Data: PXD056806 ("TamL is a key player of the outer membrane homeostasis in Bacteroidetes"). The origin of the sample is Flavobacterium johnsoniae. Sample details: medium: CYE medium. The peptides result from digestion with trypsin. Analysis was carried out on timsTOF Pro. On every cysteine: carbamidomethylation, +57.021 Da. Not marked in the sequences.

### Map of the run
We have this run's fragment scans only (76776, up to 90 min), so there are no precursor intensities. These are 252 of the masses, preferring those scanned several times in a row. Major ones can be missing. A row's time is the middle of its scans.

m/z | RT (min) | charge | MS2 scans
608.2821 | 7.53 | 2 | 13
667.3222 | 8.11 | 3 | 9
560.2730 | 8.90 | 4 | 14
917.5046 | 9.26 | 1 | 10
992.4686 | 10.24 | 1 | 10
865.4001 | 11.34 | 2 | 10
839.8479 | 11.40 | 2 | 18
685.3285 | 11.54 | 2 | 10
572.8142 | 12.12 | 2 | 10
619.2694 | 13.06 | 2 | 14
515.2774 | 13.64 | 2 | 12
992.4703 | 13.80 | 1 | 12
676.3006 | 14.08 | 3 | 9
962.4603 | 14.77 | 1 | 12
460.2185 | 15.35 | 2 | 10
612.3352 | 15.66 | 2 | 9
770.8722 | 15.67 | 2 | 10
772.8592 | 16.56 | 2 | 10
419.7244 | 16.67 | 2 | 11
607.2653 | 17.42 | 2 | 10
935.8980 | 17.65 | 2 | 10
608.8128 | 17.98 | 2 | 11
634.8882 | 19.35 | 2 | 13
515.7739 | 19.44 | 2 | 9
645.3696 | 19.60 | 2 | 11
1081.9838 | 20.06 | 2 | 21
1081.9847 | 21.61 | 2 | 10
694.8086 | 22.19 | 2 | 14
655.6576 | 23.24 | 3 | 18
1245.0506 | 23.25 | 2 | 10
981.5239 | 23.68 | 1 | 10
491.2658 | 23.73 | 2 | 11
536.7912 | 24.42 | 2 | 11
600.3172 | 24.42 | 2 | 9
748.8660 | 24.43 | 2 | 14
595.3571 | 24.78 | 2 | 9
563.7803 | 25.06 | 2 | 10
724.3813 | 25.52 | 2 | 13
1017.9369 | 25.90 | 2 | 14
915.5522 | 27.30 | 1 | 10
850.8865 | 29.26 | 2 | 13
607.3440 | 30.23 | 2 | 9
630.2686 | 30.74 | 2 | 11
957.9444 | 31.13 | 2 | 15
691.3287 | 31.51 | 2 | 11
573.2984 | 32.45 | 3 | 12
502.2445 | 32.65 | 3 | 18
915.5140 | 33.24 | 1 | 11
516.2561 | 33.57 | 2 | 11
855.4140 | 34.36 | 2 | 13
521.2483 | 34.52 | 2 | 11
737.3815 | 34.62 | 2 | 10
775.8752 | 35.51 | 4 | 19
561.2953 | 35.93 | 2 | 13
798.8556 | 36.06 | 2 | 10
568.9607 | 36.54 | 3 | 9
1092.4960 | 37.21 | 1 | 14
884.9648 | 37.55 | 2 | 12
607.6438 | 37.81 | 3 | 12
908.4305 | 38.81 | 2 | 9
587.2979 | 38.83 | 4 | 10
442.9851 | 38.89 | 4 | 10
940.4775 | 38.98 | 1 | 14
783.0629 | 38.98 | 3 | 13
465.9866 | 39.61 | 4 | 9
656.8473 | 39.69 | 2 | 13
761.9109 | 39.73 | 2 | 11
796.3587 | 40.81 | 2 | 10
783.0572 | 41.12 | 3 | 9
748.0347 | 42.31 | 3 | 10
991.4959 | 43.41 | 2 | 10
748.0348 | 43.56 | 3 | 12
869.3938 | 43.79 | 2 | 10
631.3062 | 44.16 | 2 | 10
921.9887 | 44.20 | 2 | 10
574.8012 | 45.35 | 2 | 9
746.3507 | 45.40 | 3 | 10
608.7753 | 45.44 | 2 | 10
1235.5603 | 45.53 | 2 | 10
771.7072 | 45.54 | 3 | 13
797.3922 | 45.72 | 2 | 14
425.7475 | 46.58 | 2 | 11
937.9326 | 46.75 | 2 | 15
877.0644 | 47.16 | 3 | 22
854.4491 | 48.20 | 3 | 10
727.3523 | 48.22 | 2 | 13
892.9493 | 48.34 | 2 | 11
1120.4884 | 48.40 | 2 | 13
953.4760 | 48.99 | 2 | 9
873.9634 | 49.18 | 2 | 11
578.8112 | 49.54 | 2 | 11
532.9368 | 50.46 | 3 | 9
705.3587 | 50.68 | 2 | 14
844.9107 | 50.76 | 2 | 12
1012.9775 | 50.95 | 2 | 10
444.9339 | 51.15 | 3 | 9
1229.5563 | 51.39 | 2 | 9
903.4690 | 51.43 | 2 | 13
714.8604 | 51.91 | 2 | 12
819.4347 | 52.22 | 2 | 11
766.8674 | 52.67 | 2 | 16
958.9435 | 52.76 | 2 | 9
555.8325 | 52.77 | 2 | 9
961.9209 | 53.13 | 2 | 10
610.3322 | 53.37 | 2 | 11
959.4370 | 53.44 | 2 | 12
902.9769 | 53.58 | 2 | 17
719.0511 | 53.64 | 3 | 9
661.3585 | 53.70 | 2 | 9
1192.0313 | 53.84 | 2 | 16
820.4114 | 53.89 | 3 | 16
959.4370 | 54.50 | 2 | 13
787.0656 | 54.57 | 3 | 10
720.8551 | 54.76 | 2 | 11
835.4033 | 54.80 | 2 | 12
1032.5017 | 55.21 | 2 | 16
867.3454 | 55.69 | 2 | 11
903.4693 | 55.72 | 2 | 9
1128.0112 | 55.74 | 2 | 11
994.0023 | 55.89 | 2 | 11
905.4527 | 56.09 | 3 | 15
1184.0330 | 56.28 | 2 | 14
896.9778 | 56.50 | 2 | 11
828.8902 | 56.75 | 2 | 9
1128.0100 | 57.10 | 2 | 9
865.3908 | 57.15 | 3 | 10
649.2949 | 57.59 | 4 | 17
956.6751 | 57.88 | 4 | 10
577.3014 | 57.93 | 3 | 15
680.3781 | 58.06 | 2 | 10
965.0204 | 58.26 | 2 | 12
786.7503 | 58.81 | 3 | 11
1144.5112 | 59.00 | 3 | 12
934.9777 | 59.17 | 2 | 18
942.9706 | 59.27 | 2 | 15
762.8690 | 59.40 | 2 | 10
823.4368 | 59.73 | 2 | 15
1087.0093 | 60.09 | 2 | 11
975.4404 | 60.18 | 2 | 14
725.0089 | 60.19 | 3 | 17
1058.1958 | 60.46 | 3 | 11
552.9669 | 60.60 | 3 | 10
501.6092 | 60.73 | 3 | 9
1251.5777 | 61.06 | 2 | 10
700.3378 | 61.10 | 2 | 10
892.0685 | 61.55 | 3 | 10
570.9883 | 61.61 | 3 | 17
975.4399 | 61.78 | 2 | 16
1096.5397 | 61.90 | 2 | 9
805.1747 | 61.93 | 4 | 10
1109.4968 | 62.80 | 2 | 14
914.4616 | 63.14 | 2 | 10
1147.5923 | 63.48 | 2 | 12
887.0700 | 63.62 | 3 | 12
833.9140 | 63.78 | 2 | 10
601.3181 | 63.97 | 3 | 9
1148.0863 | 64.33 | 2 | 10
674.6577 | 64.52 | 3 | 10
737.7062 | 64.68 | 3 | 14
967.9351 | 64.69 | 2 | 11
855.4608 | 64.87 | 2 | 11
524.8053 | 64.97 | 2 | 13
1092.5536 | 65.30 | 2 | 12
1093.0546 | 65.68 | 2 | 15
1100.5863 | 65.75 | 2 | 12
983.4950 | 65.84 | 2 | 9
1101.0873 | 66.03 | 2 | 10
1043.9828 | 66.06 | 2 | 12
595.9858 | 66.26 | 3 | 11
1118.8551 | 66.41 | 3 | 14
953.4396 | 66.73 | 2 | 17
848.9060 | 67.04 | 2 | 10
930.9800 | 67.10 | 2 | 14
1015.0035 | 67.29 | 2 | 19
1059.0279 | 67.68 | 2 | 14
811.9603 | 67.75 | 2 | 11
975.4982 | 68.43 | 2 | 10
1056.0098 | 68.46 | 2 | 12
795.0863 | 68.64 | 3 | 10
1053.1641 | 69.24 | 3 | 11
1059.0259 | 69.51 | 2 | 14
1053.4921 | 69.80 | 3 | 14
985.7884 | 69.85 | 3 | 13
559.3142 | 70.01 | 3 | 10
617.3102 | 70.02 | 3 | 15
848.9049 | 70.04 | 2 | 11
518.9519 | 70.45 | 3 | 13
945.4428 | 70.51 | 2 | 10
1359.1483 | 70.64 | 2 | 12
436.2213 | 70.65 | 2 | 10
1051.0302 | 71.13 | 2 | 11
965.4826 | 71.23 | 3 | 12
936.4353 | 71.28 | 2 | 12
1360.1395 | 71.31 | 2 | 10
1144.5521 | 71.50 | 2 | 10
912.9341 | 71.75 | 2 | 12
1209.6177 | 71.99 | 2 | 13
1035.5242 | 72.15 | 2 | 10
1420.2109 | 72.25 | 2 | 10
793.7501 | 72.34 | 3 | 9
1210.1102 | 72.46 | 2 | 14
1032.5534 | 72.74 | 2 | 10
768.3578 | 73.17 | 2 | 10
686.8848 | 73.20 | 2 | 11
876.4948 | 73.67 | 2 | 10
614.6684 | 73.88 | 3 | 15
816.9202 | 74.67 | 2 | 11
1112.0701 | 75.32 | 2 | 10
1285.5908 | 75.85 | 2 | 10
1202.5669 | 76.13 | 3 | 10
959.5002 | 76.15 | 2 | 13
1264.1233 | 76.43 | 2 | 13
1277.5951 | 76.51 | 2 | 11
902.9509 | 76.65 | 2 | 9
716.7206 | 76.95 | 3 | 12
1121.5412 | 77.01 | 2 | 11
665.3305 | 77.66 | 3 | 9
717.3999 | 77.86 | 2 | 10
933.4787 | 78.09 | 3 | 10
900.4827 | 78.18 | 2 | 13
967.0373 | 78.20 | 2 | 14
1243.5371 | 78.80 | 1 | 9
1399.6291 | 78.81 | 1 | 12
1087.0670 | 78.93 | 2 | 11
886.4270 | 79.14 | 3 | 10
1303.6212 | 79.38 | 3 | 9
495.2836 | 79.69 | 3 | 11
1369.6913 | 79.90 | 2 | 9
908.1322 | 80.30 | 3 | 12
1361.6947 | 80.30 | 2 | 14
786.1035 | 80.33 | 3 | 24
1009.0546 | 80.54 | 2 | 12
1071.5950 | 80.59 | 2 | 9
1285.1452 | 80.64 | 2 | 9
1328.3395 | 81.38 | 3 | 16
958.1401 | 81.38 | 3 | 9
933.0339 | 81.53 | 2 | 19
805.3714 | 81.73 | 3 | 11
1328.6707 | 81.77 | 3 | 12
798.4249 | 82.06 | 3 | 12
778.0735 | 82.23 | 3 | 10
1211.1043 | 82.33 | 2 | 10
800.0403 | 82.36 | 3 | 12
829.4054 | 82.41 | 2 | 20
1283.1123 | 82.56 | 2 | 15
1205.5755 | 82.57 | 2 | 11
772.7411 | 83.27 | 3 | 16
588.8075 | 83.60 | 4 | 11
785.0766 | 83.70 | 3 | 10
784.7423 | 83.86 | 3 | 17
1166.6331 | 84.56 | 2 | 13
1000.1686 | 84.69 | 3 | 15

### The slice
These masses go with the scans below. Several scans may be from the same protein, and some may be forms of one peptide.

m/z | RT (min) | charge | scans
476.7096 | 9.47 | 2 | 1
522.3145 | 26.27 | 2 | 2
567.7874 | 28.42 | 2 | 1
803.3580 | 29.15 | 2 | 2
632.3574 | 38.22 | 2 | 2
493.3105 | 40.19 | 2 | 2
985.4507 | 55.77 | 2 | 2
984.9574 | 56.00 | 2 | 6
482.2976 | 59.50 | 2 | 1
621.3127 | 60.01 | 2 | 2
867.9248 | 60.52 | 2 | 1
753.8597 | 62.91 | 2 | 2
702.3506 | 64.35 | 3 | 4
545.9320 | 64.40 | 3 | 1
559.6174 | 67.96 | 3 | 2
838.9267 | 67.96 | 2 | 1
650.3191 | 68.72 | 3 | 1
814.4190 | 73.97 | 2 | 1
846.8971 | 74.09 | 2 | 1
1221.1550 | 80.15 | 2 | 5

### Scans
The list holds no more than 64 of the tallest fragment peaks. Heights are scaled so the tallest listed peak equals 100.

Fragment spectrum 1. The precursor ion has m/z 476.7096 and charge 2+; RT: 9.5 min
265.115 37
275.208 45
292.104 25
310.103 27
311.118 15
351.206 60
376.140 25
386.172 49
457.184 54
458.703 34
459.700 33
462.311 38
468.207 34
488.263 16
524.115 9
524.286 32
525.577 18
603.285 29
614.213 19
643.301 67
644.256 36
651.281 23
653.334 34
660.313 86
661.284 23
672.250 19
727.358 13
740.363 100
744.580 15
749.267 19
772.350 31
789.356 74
Possible identities:
#1 YEGDHFGK (confident)
Protein: TonB-dependent receptor (Fjoh_1588, A5FJJ6)
Peak annotations: y3 = 351.206; y4 = 488.263; y5 = 603.285; y6 = 660.313; y7 = 789.356; y7-H2O²⁺ = 386.172; a2 = 265.115; prec-NH3²⁺ = 468.207; int. GDHF = 457.184

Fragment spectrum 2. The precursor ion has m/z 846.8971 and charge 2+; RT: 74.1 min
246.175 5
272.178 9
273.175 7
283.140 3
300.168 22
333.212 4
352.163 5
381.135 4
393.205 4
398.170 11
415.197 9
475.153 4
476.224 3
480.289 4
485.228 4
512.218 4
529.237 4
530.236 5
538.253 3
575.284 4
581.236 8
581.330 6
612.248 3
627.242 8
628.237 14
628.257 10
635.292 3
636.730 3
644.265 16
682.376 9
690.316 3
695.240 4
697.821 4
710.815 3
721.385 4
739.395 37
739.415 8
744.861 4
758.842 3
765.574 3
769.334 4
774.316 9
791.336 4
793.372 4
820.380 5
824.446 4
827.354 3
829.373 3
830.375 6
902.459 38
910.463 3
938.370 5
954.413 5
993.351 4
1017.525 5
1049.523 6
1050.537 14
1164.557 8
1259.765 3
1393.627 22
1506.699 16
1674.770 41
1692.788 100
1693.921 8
Possible identities:
#1 WLDNDFYGTTFSVK (confident)
Protein: TonB-dependent receptor (Fjoh_1588, A5FJJ6)
Peak annotations: y3 = 333.212; y4 = 480.289; y5 = 581.330; y6 = 682.376; y7 = 739.395; y8 = 902.459; y9 = 1049.523; y10 = 1164.557; y12 = 1393.627; y13 = 1506.699; b2 = 300.168; b3 = 415.197; b4 = 529.237; b5 = 644.265; b6 = 791.336; b7 = 954.413; y7-H2O = 721.385; y13-H2O²⁺ = 744.861; b4-NH3 = 512.218; b5-NH3 = 627.242; b6-NH3 = 774.316; a2 = 272.178; prec = 1692.788

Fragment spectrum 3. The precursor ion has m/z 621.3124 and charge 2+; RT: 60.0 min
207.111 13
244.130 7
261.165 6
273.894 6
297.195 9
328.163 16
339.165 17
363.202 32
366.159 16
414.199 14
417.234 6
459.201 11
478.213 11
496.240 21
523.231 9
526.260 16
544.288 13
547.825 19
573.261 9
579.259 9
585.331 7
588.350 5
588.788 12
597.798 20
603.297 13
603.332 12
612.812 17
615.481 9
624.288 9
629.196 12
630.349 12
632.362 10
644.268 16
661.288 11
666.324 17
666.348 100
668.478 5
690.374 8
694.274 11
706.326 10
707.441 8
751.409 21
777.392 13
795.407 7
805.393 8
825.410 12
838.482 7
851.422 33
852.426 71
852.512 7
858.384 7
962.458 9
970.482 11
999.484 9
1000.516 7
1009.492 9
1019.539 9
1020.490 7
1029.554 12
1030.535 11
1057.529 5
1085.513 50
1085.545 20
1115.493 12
Possible identities:
#1 GVSFGQGIDFSK (fairly confident)
Protein: LPS export ABC transporter protein LptC (SAMN05444388_101529, A0A1M5GRC0)
Peak annotations: y4 = 496.240; y6 = 666.348; y8 = 851.422; y10 = 1085.513; b3 = 244.130; y3-H2O = 363.202; y7-NH3 = 777.392; int. QGID = 414.199

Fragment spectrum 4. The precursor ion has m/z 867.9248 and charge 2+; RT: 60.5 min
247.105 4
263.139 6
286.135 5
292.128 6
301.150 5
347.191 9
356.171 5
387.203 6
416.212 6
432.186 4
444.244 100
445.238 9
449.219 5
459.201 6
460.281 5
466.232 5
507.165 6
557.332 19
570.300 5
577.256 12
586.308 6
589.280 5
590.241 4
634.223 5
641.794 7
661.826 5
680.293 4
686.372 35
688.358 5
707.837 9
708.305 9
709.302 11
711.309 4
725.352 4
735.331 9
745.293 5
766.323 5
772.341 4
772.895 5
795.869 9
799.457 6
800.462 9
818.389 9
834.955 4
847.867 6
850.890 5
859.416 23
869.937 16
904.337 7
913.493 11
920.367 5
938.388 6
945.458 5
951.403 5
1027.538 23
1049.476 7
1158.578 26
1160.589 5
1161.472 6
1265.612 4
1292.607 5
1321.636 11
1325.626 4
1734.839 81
Possible identities:
#1 VGEQYMNNIELPEAK (confident)
Protein: TonB-dependent receptor (Fjoh_1588, A5FJJ6)
Peak annotations: y3 = 347.191; y4 = 444.244; y5 = 557.332; y6 = 686.372; y7 = 799.457; y8 = 913.493; y9 = 1027.538; y10 = 1158.578; y11 = 1321.636; y12²⁺ = 725.352; y14²⁺ = 818.389; b3 = 286.135; b5 = 577.256; b6 = 708.305; b9 = 1049.476; b10-NH3 = 1161.472; prec-NH3²⁺ = 859.416; prec = 1734.839; int. QY = 292.128

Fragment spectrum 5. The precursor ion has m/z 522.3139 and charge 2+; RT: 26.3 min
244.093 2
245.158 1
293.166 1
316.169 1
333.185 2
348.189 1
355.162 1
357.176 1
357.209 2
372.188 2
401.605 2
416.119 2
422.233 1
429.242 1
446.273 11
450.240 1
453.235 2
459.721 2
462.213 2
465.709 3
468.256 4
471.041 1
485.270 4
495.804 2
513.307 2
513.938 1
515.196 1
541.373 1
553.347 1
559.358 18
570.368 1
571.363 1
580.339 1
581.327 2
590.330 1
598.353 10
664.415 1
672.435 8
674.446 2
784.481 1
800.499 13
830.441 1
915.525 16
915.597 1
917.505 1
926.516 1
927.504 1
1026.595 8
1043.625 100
Possible identities:
#1 KDQLILTGR (confident)
Protein: TonB-dependent receptor (Fjoh_1588, A5FJJ6)
Peak annotations: y3 = 333.185; y4 = 446.273; y5 = 559.358; y6 = 672.435; y7 = 800.499; y8 = 915.525; b3 = 372.188; b4 = 485.270; b5 = 598.353; y4-NH3 = 429.242; b3-NH3 = 355.162; b5-H2O = 580.339; b5-NH3 = 581.327; prec-H2O²⁺ = 513.307; prec = 1043.625; int. DQL = 357.176

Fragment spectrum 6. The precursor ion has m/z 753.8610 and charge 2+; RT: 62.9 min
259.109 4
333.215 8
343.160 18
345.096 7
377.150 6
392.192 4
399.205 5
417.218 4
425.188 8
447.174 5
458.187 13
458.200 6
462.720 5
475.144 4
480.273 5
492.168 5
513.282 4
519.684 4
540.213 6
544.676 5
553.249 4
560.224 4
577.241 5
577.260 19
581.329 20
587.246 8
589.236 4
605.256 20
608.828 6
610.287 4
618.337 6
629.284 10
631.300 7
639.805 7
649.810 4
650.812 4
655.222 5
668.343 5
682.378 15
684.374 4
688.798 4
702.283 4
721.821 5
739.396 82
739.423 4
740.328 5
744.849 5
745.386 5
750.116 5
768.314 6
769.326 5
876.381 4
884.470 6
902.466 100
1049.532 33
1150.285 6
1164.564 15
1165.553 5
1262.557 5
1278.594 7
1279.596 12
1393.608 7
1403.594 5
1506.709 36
Compared with scan 2, this peptide measures about 186.07 Da lighter. Recurring here: that scan's y3, y5, y6, y7, y8, y9, y10 and y12. Moved by the same mass: scan 2's b4 to 343.160 (b3 here), b5 to 458.187 (b4 here), b6 to 605.256 (b5 here).
Possible identities:
#1 LDNDFYGTTFSVK (confident)
Protein: TonB-dependent receptor (Fjoh_1588, A5FJJ6)
Peak annotations: y3 = 333.215; y4 = 480.273; y5 = 581.329; y6 = 682.378; y7 = 739.396; y8 = 902.466; y9 = 1049.532; y10 = 1164.564; y11 = 1278.594; y11²⁺ = 639.805; y12 = 1393.608; b3 = 343.160; b4 = 458.187; b5 = 605.256; b6 = 768.314; y11-NH3²⁺ = 631.300; y12-NH3²⁺ = 688.798; b5-H2O = 587.246; a5 = 577.260; a6 = 740.328; prec-H2O²⁺ = 744.849; prec = 1506.709

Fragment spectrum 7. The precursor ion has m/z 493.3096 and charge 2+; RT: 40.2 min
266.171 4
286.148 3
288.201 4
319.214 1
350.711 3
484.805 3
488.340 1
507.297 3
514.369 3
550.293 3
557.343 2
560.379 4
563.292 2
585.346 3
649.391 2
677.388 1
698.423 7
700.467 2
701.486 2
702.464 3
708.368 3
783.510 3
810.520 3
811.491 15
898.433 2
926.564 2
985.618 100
Possible identities:
#1 SEVRLLIR (fairly confident)
Protein: Uncharacterized protein (Fjoh_3550, A5FE00)
Peak annotations: y2 = 288.201; y4 = 514.369; b5 = 585.346; b6 = 698.423; b7 = 811.491; a7 = 783.510; prec-NH3²⁺ = 484.805; prec = 985.618

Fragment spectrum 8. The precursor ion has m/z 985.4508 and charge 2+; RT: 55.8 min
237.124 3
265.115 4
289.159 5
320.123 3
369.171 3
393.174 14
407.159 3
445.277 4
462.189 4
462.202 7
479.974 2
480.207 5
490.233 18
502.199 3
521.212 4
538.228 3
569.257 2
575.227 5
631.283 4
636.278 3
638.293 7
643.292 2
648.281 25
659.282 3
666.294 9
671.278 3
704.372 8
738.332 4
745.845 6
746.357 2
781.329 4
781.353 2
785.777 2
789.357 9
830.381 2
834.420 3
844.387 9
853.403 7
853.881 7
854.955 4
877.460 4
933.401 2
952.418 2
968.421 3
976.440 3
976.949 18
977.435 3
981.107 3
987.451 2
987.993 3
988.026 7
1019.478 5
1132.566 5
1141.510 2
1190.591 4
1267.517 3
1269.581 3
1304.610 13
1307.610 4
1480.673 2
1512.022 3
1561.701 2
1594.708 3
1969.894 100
Possible identities:
#1 TYQSWN[Deamidated]GIDAETLNSNR (confident)
Protein: TonB-dependent receptor (Fjoh_1588, A5FJJ6)
Peak annotations: y2 = 289.159; y4 = 490.233; y6 = 704.372; y9 = 1019.478; y10 = 1132.566; y12 = 1304.610; y13²⁺ = 745.845; y14²⁺ = 789.357; y15²⁺ = 853.403; b2 = 265.115; b3 = 393.174; b4 = 480.207; b5 = 666.294; b6 = 781.329; b13 = 1480.673; b14 = 1594.708; y15-H2O²⁺ = 844.387; b4-H2O = 462.202; b5-H2O = 648.281; b8-H2O = 933.401; a2 = 237.124; a5 = 638.293; prec-H2O²⁺ = 976.440; prec-NH3²⁺ = 976.949; prec = 1969.894

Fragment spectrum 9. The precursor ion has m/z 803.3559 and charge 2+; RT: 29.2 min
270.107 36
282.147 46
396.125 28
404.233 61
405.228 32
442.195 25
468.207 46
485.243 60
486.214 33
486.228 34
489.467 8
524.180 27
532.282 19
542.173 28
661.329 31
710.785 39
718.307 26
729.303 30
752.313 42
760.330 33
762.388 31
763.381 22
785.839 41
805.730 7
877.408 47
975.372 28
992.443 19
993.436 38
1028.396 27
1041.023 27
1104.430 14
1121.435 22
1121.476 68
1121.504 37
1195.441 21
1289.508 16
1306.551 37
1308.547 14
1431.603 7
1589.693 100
Possible identities:
#1 AVENAEDDTEQAWK (confident)
Protein: N-acetylmuramic acid 6-phosphate etherase (murQ, A0A1M5J499)
Peak annotations: y3 = 404.233; y4 = 532.282; y5 = 661.329; y6 = 762.388; y7 = 877.408; y8 = 992.443; y9 = 1121.476; y11 = 1306.551; y12²⁺ = 718.307; b5 = 485.243; b7 = 729.303; y9-NH3 = 1104.430; y11-NH3 = 1289.508; b3-H2O = 282.147; b5-NH3 = 468.207

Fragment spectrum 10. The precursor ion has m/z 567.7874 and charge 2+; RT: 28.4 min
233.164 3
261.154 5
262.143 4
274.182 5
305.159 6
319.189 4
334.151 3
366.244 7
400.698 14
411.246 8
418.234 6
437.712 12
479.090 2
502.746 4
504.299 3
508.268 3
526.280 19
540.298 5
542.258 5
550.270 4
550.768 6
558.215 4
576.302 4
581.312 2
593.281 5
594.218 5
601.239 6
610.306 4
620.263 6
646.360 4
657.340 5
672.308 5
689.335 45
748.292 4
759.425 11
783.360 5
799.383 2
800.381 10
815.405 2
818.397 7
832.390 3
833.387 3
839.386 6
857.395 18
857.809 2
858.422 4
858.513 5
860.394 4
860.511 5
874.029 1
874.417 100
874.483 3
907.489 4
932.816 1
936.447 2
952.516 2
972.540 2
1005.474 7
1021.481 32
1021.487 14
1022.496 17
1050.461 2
Possible identities:
#1 IFGQYDHVR (confident)
Protein: Methyltransferase domain-containing protein (SAMN05444388_101144, A0A1M6RNV2)
Peak annotations: y3 = 411.246; y5 = 689.335; y7 = 874.417; y7²⁺ = 437.712; y8 = 1021.487; y4-H2O = 508.268; y5-NH3 = 672.308; y6-H2O = 799.383; y7-NH3 = 857.395; a2 = 233.164; y8 iso1 = 1022.496

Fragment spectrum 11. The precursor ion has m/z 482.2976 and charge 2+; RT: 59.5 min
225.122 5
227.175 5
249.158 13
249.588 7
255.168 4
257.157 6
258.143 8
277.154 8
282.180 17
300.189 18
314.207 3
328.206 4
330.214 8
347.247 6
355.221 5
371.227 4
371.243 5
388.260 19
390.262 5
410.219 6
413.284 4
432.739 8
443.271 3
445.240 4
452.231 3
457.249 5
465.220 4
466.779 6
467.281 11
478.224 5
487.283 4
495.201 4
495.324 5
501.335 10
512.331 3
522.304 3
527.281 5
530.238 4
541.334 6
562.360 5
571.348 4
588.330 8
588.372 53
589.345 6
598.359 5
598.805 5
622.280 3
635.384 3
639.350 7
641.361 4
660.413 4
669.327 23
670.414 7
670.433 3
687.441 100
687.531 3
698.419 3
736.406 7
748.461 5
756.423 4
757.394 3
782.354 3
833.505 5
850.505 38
Possible identities:
#1 LYVSLLQK (confident)
Protein: TonB-dependent receptor (Fjoh_1588, A5FJJ6)
Peak annotations: y3 = 388.260; y4 = 501.335; y5 = 588.372; y6 = 687.441; y7 = 850.505; b2 = 277.154; y2-NH3 = 258.143; y3-NH3 = 371.227; y5-NH3 = 571.348; y6-NH3 = 670.414; b4-H2O = 445.240; a2 = 249.158; int. LL = 227.175; int. SLL = 314.207

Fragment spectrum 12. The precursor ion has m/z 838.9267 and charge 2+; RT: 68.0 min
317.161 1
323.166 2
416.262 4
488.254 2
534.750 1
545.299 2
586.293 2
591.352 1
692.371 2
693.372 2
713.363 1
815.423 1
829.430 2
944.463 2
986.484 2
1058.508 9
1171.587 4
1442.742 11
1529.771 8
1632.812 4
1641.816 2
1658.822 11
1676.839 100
Possible identities:
#1 FSTGLLNDHFELAGR (confident)
Protein: TonB-dependent receptor (Fjoh_1588, A5FJJ6)
Peak annotations: y4 = 416.262; y5 = 545.299; y6 = 692.371; y7 = 829.430; y8 = 944.463; y9 = 1058.508; y10 = 1171.587; y10²⁺ = 586.293; y13 = 1442.742; y14 = 1529.771; y13-NH3²⁺ = 713.363; b5-H2O = 488.254; prec = 1676.839

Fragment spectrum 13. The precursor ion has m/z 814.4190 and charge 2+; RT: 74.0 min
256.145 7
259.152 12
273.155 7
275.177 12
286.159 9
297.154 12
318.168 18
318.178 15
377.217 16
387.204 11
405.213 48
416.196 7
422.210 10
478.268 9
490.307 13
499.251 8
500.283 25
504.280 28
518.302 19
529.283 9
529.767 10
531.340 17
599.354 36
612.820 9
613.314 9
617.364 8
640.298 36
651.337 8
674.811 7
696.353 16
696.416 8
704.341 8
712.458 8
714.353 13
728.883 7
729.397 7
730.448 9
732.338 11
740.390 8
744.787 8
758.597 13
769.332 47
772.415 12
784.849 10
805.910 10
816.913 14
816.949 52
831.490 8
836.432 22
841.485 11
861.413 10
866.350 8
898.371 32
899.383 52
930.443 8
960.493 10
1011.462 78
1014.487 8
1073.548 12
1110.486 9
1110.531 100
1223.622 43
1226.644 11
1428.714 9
Possible identities:
#1 SIGFIVIEEDYTNK (confident)
Protein: Methyltransferase domain-containing protein (SAMN05444388_101144, A0A1M6RNV2)
Peak annotations: y5 = 640.298; y6 = 769.332; y7 = 898.371; y8 = 1011.462; y9 = 1110.531; y10 = 1223.622; y12²⁺ = 714.353; b4 = 405.213; b5 = 518.302; b6 = 617.364; b7 = 730.448; b4-H2O = 387.204; b5-H2O = 500.283; b6-H2O = 599.354; b8-H2O = 841.485; a4 = 377.217; prec-NH3²⁺ = 805.910

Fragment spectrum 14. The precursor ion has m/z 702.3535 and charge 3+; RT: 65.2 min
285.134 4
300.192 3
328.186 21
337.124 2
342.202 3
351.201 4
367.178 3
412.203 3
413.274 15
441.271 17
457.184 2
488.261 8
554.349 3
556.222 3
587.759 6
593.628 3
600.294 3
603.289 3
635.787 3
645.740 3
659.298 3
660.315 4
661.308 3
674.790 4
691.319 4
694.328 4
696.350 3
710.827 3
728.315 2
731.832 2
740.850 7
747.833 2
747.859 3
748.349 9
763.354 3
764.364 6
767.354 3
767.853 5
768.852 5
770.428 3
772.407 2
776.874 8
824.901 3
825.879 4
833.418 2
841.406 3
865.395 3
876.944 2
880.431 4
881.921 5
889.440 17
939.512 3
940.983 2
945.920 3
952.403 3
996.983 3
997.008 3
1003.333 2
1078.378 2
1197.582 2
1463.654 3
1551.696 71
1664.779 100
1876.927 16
Relative to scan 1, this peptide measures about 1152.63 Da heavier. Shared peaks include that scan's y3, y4, y5 and y6.
Possible identities:
#1 LDVILGGGWNKYEGDHFGK (confident)
Protein: TonB-dependent receptor (Fjoh_1588, A5FJJ6)
Peak annotations: y3 = 351.201; y4 = 488.261; y5 = 603.289; y6 = 660.315; y8 = 952.403; y13²⁺ = 747.833; y14 = 1551.696; y15 = 1664.779; y16²⁺ = 889.440; y17 = 1876.927; b3 = 328.186; b4 = 441.271; b5 = 554.349; y12-NH3²⁺ = 710.827; y14-H2O²⁺ = 767.354; y16-H2O²⁺ = 880.431; a3 = 300.192; a4 = 413.274; prec-H2O³⁺ = 696.350; int. HF = 285.134; int. GDHF = 457.184

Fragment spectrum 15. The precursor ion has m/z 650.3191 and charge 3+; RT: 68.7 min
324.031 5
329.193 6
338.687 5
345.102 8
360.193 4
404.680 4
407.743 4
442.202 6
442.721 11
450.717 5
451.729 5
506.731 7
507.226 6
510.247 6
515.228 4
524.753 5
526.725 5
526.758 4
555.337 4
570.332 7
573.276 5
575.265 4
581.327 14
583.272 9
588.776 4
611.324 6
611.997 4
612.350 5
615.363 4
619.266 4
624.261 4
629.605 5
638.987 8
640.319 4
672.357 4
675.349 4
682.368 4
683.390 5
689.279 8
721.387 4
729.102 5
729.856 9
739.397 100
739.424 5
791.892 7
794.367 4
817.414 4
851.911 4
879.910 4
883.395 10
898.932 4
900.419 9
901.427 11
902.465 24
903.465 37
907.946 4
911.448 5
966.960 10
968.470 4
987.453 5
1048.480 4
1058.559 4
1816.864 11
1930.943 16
Relative to scan 2, this peptide measures about 256.16 Da heavier. Shared peaks include scan 2's y5, y6, y7 and y8. Shifted by that mass: that scan's b5 to 900.419 (b7 here).
Possible identities:
#1 QKWLDNDFYGTTFSVK (fairly confident)
Protein: TonB-dependent receptor (Fjoh_1588, A5FJJ6)
Peak annotations: y5 = 581.327; y6 = 682.368; y7 = 739.397; y8 = 902.465; y8²⁺ = 451.729; b7 = 900.419; b7²⁺ = 450.717; y7-H2O = 721.387; y8-H2O²⁺ = 442.721; b7-NH3 = 883.395; b7-NH3²⁺ = 442.202; int. DND = 345.102

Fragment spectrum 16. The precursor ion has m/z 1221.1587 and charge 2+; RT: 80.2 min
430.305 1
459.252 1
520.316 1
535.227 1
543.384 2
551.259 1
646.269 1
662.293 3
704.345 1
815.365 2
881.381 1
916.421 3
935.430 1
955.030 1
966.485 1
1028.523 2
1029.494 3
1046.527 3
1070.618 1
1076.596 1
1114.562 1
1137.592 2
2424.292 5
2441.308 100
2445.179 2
Possible identities:
#1 QYQNQGLTLPDLINEGNLGLIK (tentative)
Protein: RNA polymerase primary sigma factor (rpoD, Q5ICN4), if the peptide is right
Peak annotations: y4 = 430.305; y5 = 543.384; y10 = 1070.618; b5 = 662.293; b9 = 1046.527; b7-NH3 = 815.365; b8-NH3 = 916.421; b9-H2O = 1028.523; b9-NH3 = 1029.494; prec = 2441.308

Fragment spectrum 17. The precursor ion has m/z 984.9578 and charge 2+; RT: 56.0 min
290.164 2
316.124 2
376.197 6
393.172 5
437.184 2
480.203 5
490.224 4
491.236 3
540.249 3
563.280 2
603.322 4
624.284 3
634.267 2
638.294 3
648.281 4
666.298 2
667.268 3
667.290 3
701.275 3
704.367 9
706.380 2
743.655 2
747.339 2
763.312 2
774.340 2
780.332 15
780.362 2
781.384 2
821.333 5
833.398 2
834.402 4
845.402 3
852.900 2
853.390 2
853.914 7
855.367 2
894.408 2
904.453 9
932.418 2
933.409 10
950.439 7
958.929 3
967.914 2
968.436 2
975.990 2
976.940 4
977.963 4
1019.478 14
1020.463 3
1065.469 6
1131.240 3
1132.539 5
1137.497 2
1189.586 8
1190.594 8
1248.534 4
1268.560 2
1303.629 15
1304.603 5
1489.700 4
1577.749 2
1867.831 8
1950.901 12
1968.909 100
Against scan 8, this peptide measures about 0.99 Da lighter. The peaks in common include scan 8's b3, b4, b5, y6 and y9. Moved by the same mass, divided by the ion's charge: scan 8's b6 to 780.332, y12 to 1303.629, y15²⁺ to 852.900.
Possible identities:
#1 TYQSWNGIDAETLNSNR (confident)
Protein: TonB-dependent receptor (Fjoh_1588, A5FJJ6)
Peak annotations: y3 = 376.197; y5 = 603.322; y6 = 704.367; y7 = 833.398; y8 = 904.453; y9 = 1019.478; y10 = 1132.539; y11 = 1189.586; y12 = 1303.629; y13 = 1489.700; y15²⁺ = 852.900; y16 = 1867.831; b3 = 393.172; b4 = 480.203; b5 = 666.298; b6 = 780.332; b8 = 950.439; b9 = 1065.469; y14-NH3²⁺ = 780.362; b5-H2O = 648.281; b6-NH3 = 763.312; b8-H2O = 932.418; b8-NH3 = 933.409; b11-NH3 = 1248.534; a5 = 638.294; prec = 1968.909; int. NSN = 316.124; y11 iso1 = 1190.594

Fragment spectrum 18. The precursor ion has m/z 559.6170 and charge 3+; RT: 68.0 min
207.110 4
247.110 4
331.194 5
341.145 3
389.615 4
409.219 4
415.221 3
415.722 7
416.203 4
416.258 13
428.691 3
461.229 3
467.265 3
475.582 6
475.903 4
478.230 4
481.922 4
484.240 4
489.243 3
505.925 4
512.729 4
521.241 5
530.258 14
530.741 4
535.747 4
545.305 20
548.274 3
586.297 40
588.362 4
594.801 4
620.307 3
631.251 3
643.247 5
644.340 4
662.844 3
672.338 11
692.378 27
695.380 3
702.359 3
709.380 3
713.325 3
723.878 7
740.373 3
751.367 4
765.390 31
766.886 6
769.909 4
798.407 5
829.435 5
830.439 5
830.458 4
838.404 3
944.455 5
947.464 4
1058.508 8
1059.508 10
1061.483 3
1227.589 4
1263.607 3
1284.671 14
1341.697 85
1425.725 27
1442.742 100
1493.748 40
The same neutral mass as scan 12, in a different charge state and at about the same time. Recurring here: scan 12's y4, y5, y6, y7, y8, y9, y10²⁺ and y13.
Possible identities:
#1 FSTGLLNDHFELAGR (confident)
Protein: TonB-dependent receptor (Fjoh_1588, A5FJJ6)
Peak annotations: y4 = 416.258; y5 = 545.305; y6 = 692.378; y7 = 829.435; y7²⁺ = 415.221; y8 = 944.455; y9 = 1058.508; y10²⁺ = 586.297; y11 = 1284.671; y12 = 1341.697; y13 = 1442.742; y14²⁺ = 765.390; y9-NH3²⁺ = 521.241; y12-NH3²⁺ = 662.844; y13-NH3 = 1425.725; b9-H2O²⁺ = 484.240; a2 = 207.110; y9 iso1 = 1059.508

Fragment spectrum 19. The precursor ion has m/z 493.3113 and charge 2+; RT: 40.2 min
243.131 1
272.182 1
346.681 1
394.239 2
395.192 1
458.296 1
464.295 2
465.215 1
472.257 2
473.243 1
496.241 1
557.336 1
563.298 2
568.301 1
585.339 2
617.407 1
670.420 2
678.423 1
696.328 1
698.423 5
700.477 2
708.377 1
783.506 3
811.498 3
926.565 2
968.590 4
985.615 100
Same precursor as scan 7 and at about the same time. Recurring here: scan 7's b5, b6 and b7.
Possible identities:
#1 SEVRLLIR (fairly confident)
Protein: Uncharacterized protein (Fjoh_3550, A5FE00)
Peak annotations: b4 = 472.257; b5 = 585.339; b6 = 698.423; b7 = 811.498; b5-NH3 = 568.301; a6 = 670.420; a7 = 783.506; prec = 985.615

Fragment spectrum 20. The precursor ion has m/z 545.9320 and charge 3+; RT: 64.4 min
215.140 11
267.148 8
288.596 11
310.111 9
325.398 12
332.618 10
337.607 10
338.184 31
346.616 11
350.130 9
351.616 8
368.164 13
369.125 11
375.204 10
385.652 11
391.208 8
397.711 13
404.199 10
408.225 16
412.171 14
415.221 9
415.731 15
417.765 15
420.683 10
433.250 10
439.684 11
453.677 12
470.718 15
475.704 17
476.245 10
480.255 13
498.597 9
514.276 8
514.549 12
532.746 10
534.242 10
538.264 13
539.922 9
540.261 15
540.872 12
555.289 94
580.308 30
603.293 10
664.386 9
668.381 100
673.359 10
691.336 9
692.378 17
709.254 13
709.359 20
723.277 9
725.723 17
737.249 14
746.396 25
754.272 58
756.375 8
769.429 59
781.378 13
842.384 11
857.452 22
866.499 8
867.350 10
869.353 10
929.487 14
Possible identities:
#1 SNGHDENLTLFNFK (fairly confident)
Protein: MscS Mechanosensitive ion channel (Fjoh_2049, A5FI89)
Peak annotations: y3 = 408.225; y4 = 555.289; y5 = 668.381; y6 = 769.429; b7 = 754.272; b8 = 867.350; y4-NH3 = 538.264; y7-NH3²⁺ = 433.250; b7-NH3 = 737.249; b7-NH3²⁺ = 369.125; b9-H2O²⁺ = 475.704; b10-NH3²⁺ = 532.746; prec-H2O³⁺ = 539.922; prec-NH3³⁺ = 540.261; int. LT = 215.140; int. LFN = 375.204

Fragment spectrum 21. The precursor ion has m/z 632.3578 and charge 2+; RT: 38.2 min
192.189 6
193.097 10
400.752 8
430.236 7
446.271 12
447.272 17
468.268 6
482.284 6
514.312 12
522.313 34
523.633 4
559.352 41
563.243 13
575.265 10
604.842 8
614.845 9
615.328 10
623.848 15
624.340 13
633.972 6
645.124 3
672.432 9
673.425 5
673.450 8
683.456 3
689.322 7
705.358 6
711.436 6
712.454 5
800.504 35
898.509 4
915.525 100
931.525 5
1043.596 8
Compared with scan 5, the neutral mass is about 220.09 Da heavier. The peaks in common include scan 5's y4, y5, y6, y7 and y8. Moved by the same mass: that scan's b4 to 705.358 (b6 here).
Possible identities:
#1 GYKDQLILTGR (confident)
Protein: TonB-dependent receptor (Fjoh_1588, A5FJJ6)
Peak annotations: y4 = 446.271; y5 = 559.352; y6 = 672.432; y7 = 800.504; y7²⁺ = 400.752; y8 = 915.525; y9²⁺ = 522.313; b6 = 705.358; b8 = 931.525; y8-NH3 = 898.509; a2 = 193.097; prec-NH3²⁺ = 623.848

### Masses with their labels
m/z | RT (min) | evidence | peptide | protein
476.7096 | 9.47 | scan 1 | YEGDHFGK | TonB-dependent receptor (A5FJJ6)
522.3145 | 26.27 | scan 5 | KDQLILTGR | TonB-dependent receptor (A5FJJ6)
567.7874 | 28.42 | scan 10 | IFGQYDHVR | Methyltransferase domain-containing protein (A0A1M6RNV2)
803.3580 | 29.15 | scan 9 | AVENAEDDTEQAWK | murQ
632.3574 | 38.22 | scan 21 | GYKDQLILTGR | TonB-dependent receptor (A5FJJ6)
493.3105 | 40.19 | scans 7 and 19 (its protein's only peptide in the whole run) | SEVRLLIR | Uncharacterized protein (A5FE00) (rests on one peptide)
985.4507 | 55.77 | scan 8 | TYQSWN[Deamidated]GIDAETLNSNR | TonB-dependent receptor (A5FJJ6)
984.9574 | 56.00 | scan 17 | TYQSWNGIDAETLNSNR | TonB-dependent receptor (A5FJJ6)
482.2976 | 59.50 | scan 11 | LYVSLLQK | TonB-dependent receptor (A5FJJ6)
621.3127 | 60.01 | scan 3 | GVSFGQGIDFSK | LPS export ABC transporter protein LptC (A0A1M5GRC0)
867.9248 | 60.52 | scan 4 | VGEQYMNNIELPEAK | TonB-dependent receptor (A5FJJ6)
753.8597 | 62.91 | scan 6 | LDNDFYGTTFSVK | TonB-dependent receptor (A5FJJ6)
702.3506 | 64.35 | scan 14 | LDVILGGGWNKYEGDHFGK | TonB-dependent receptor (A5FJJ6)
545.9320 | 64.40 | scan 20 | SNGHDENLTLFNFK | MscS Mechanosensitive ion channel (A5FI89)
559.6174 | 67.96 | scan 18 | FSTGLLNDHFELAGR | TonB-dependent receptor (A5FJJ6)
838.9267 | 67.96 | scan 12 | FSTGLLNDHFELAGR | TonB-dependent receptor (A5FJJ6)
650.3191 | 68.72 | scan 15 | QKWLDNDFYGTTFSVK | TonB-dependent receptor (A5FJJ6)
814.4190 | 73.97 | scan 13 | SIGFIVIEEDYTNK | Methyltransferase domain-containing protein (A0A1M6RNV2)
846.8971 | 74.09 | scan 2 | WLDNDFYGTTFSVK | TonB-dependent receptor (A5FJJ6)
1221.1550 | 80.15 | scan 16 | QYQNQGLTLPDLINEGNLGLIK (uncertain) | rpoD, if the peptide is right

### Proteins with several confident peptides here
- Scans 1, 2, 4, 5, 6, 8, 11, 12, 14, 15, 17, 18 and 21: 11 peptides of TonB-dependent receptor (Fjoh_1588, A5FJJ6). These scans cover residues 202-216, 260-276, 361-376, 382-400, 536-546, 626-633 and 635-649 of its 716 residues.
- Scans 10 and 13: 2 peptides of Methyltransferase domain-containing protein (SAMN05444388_101144, A0A1M6RNV2). These scans cover residues 199-207 and 219-232 of its 257 residues.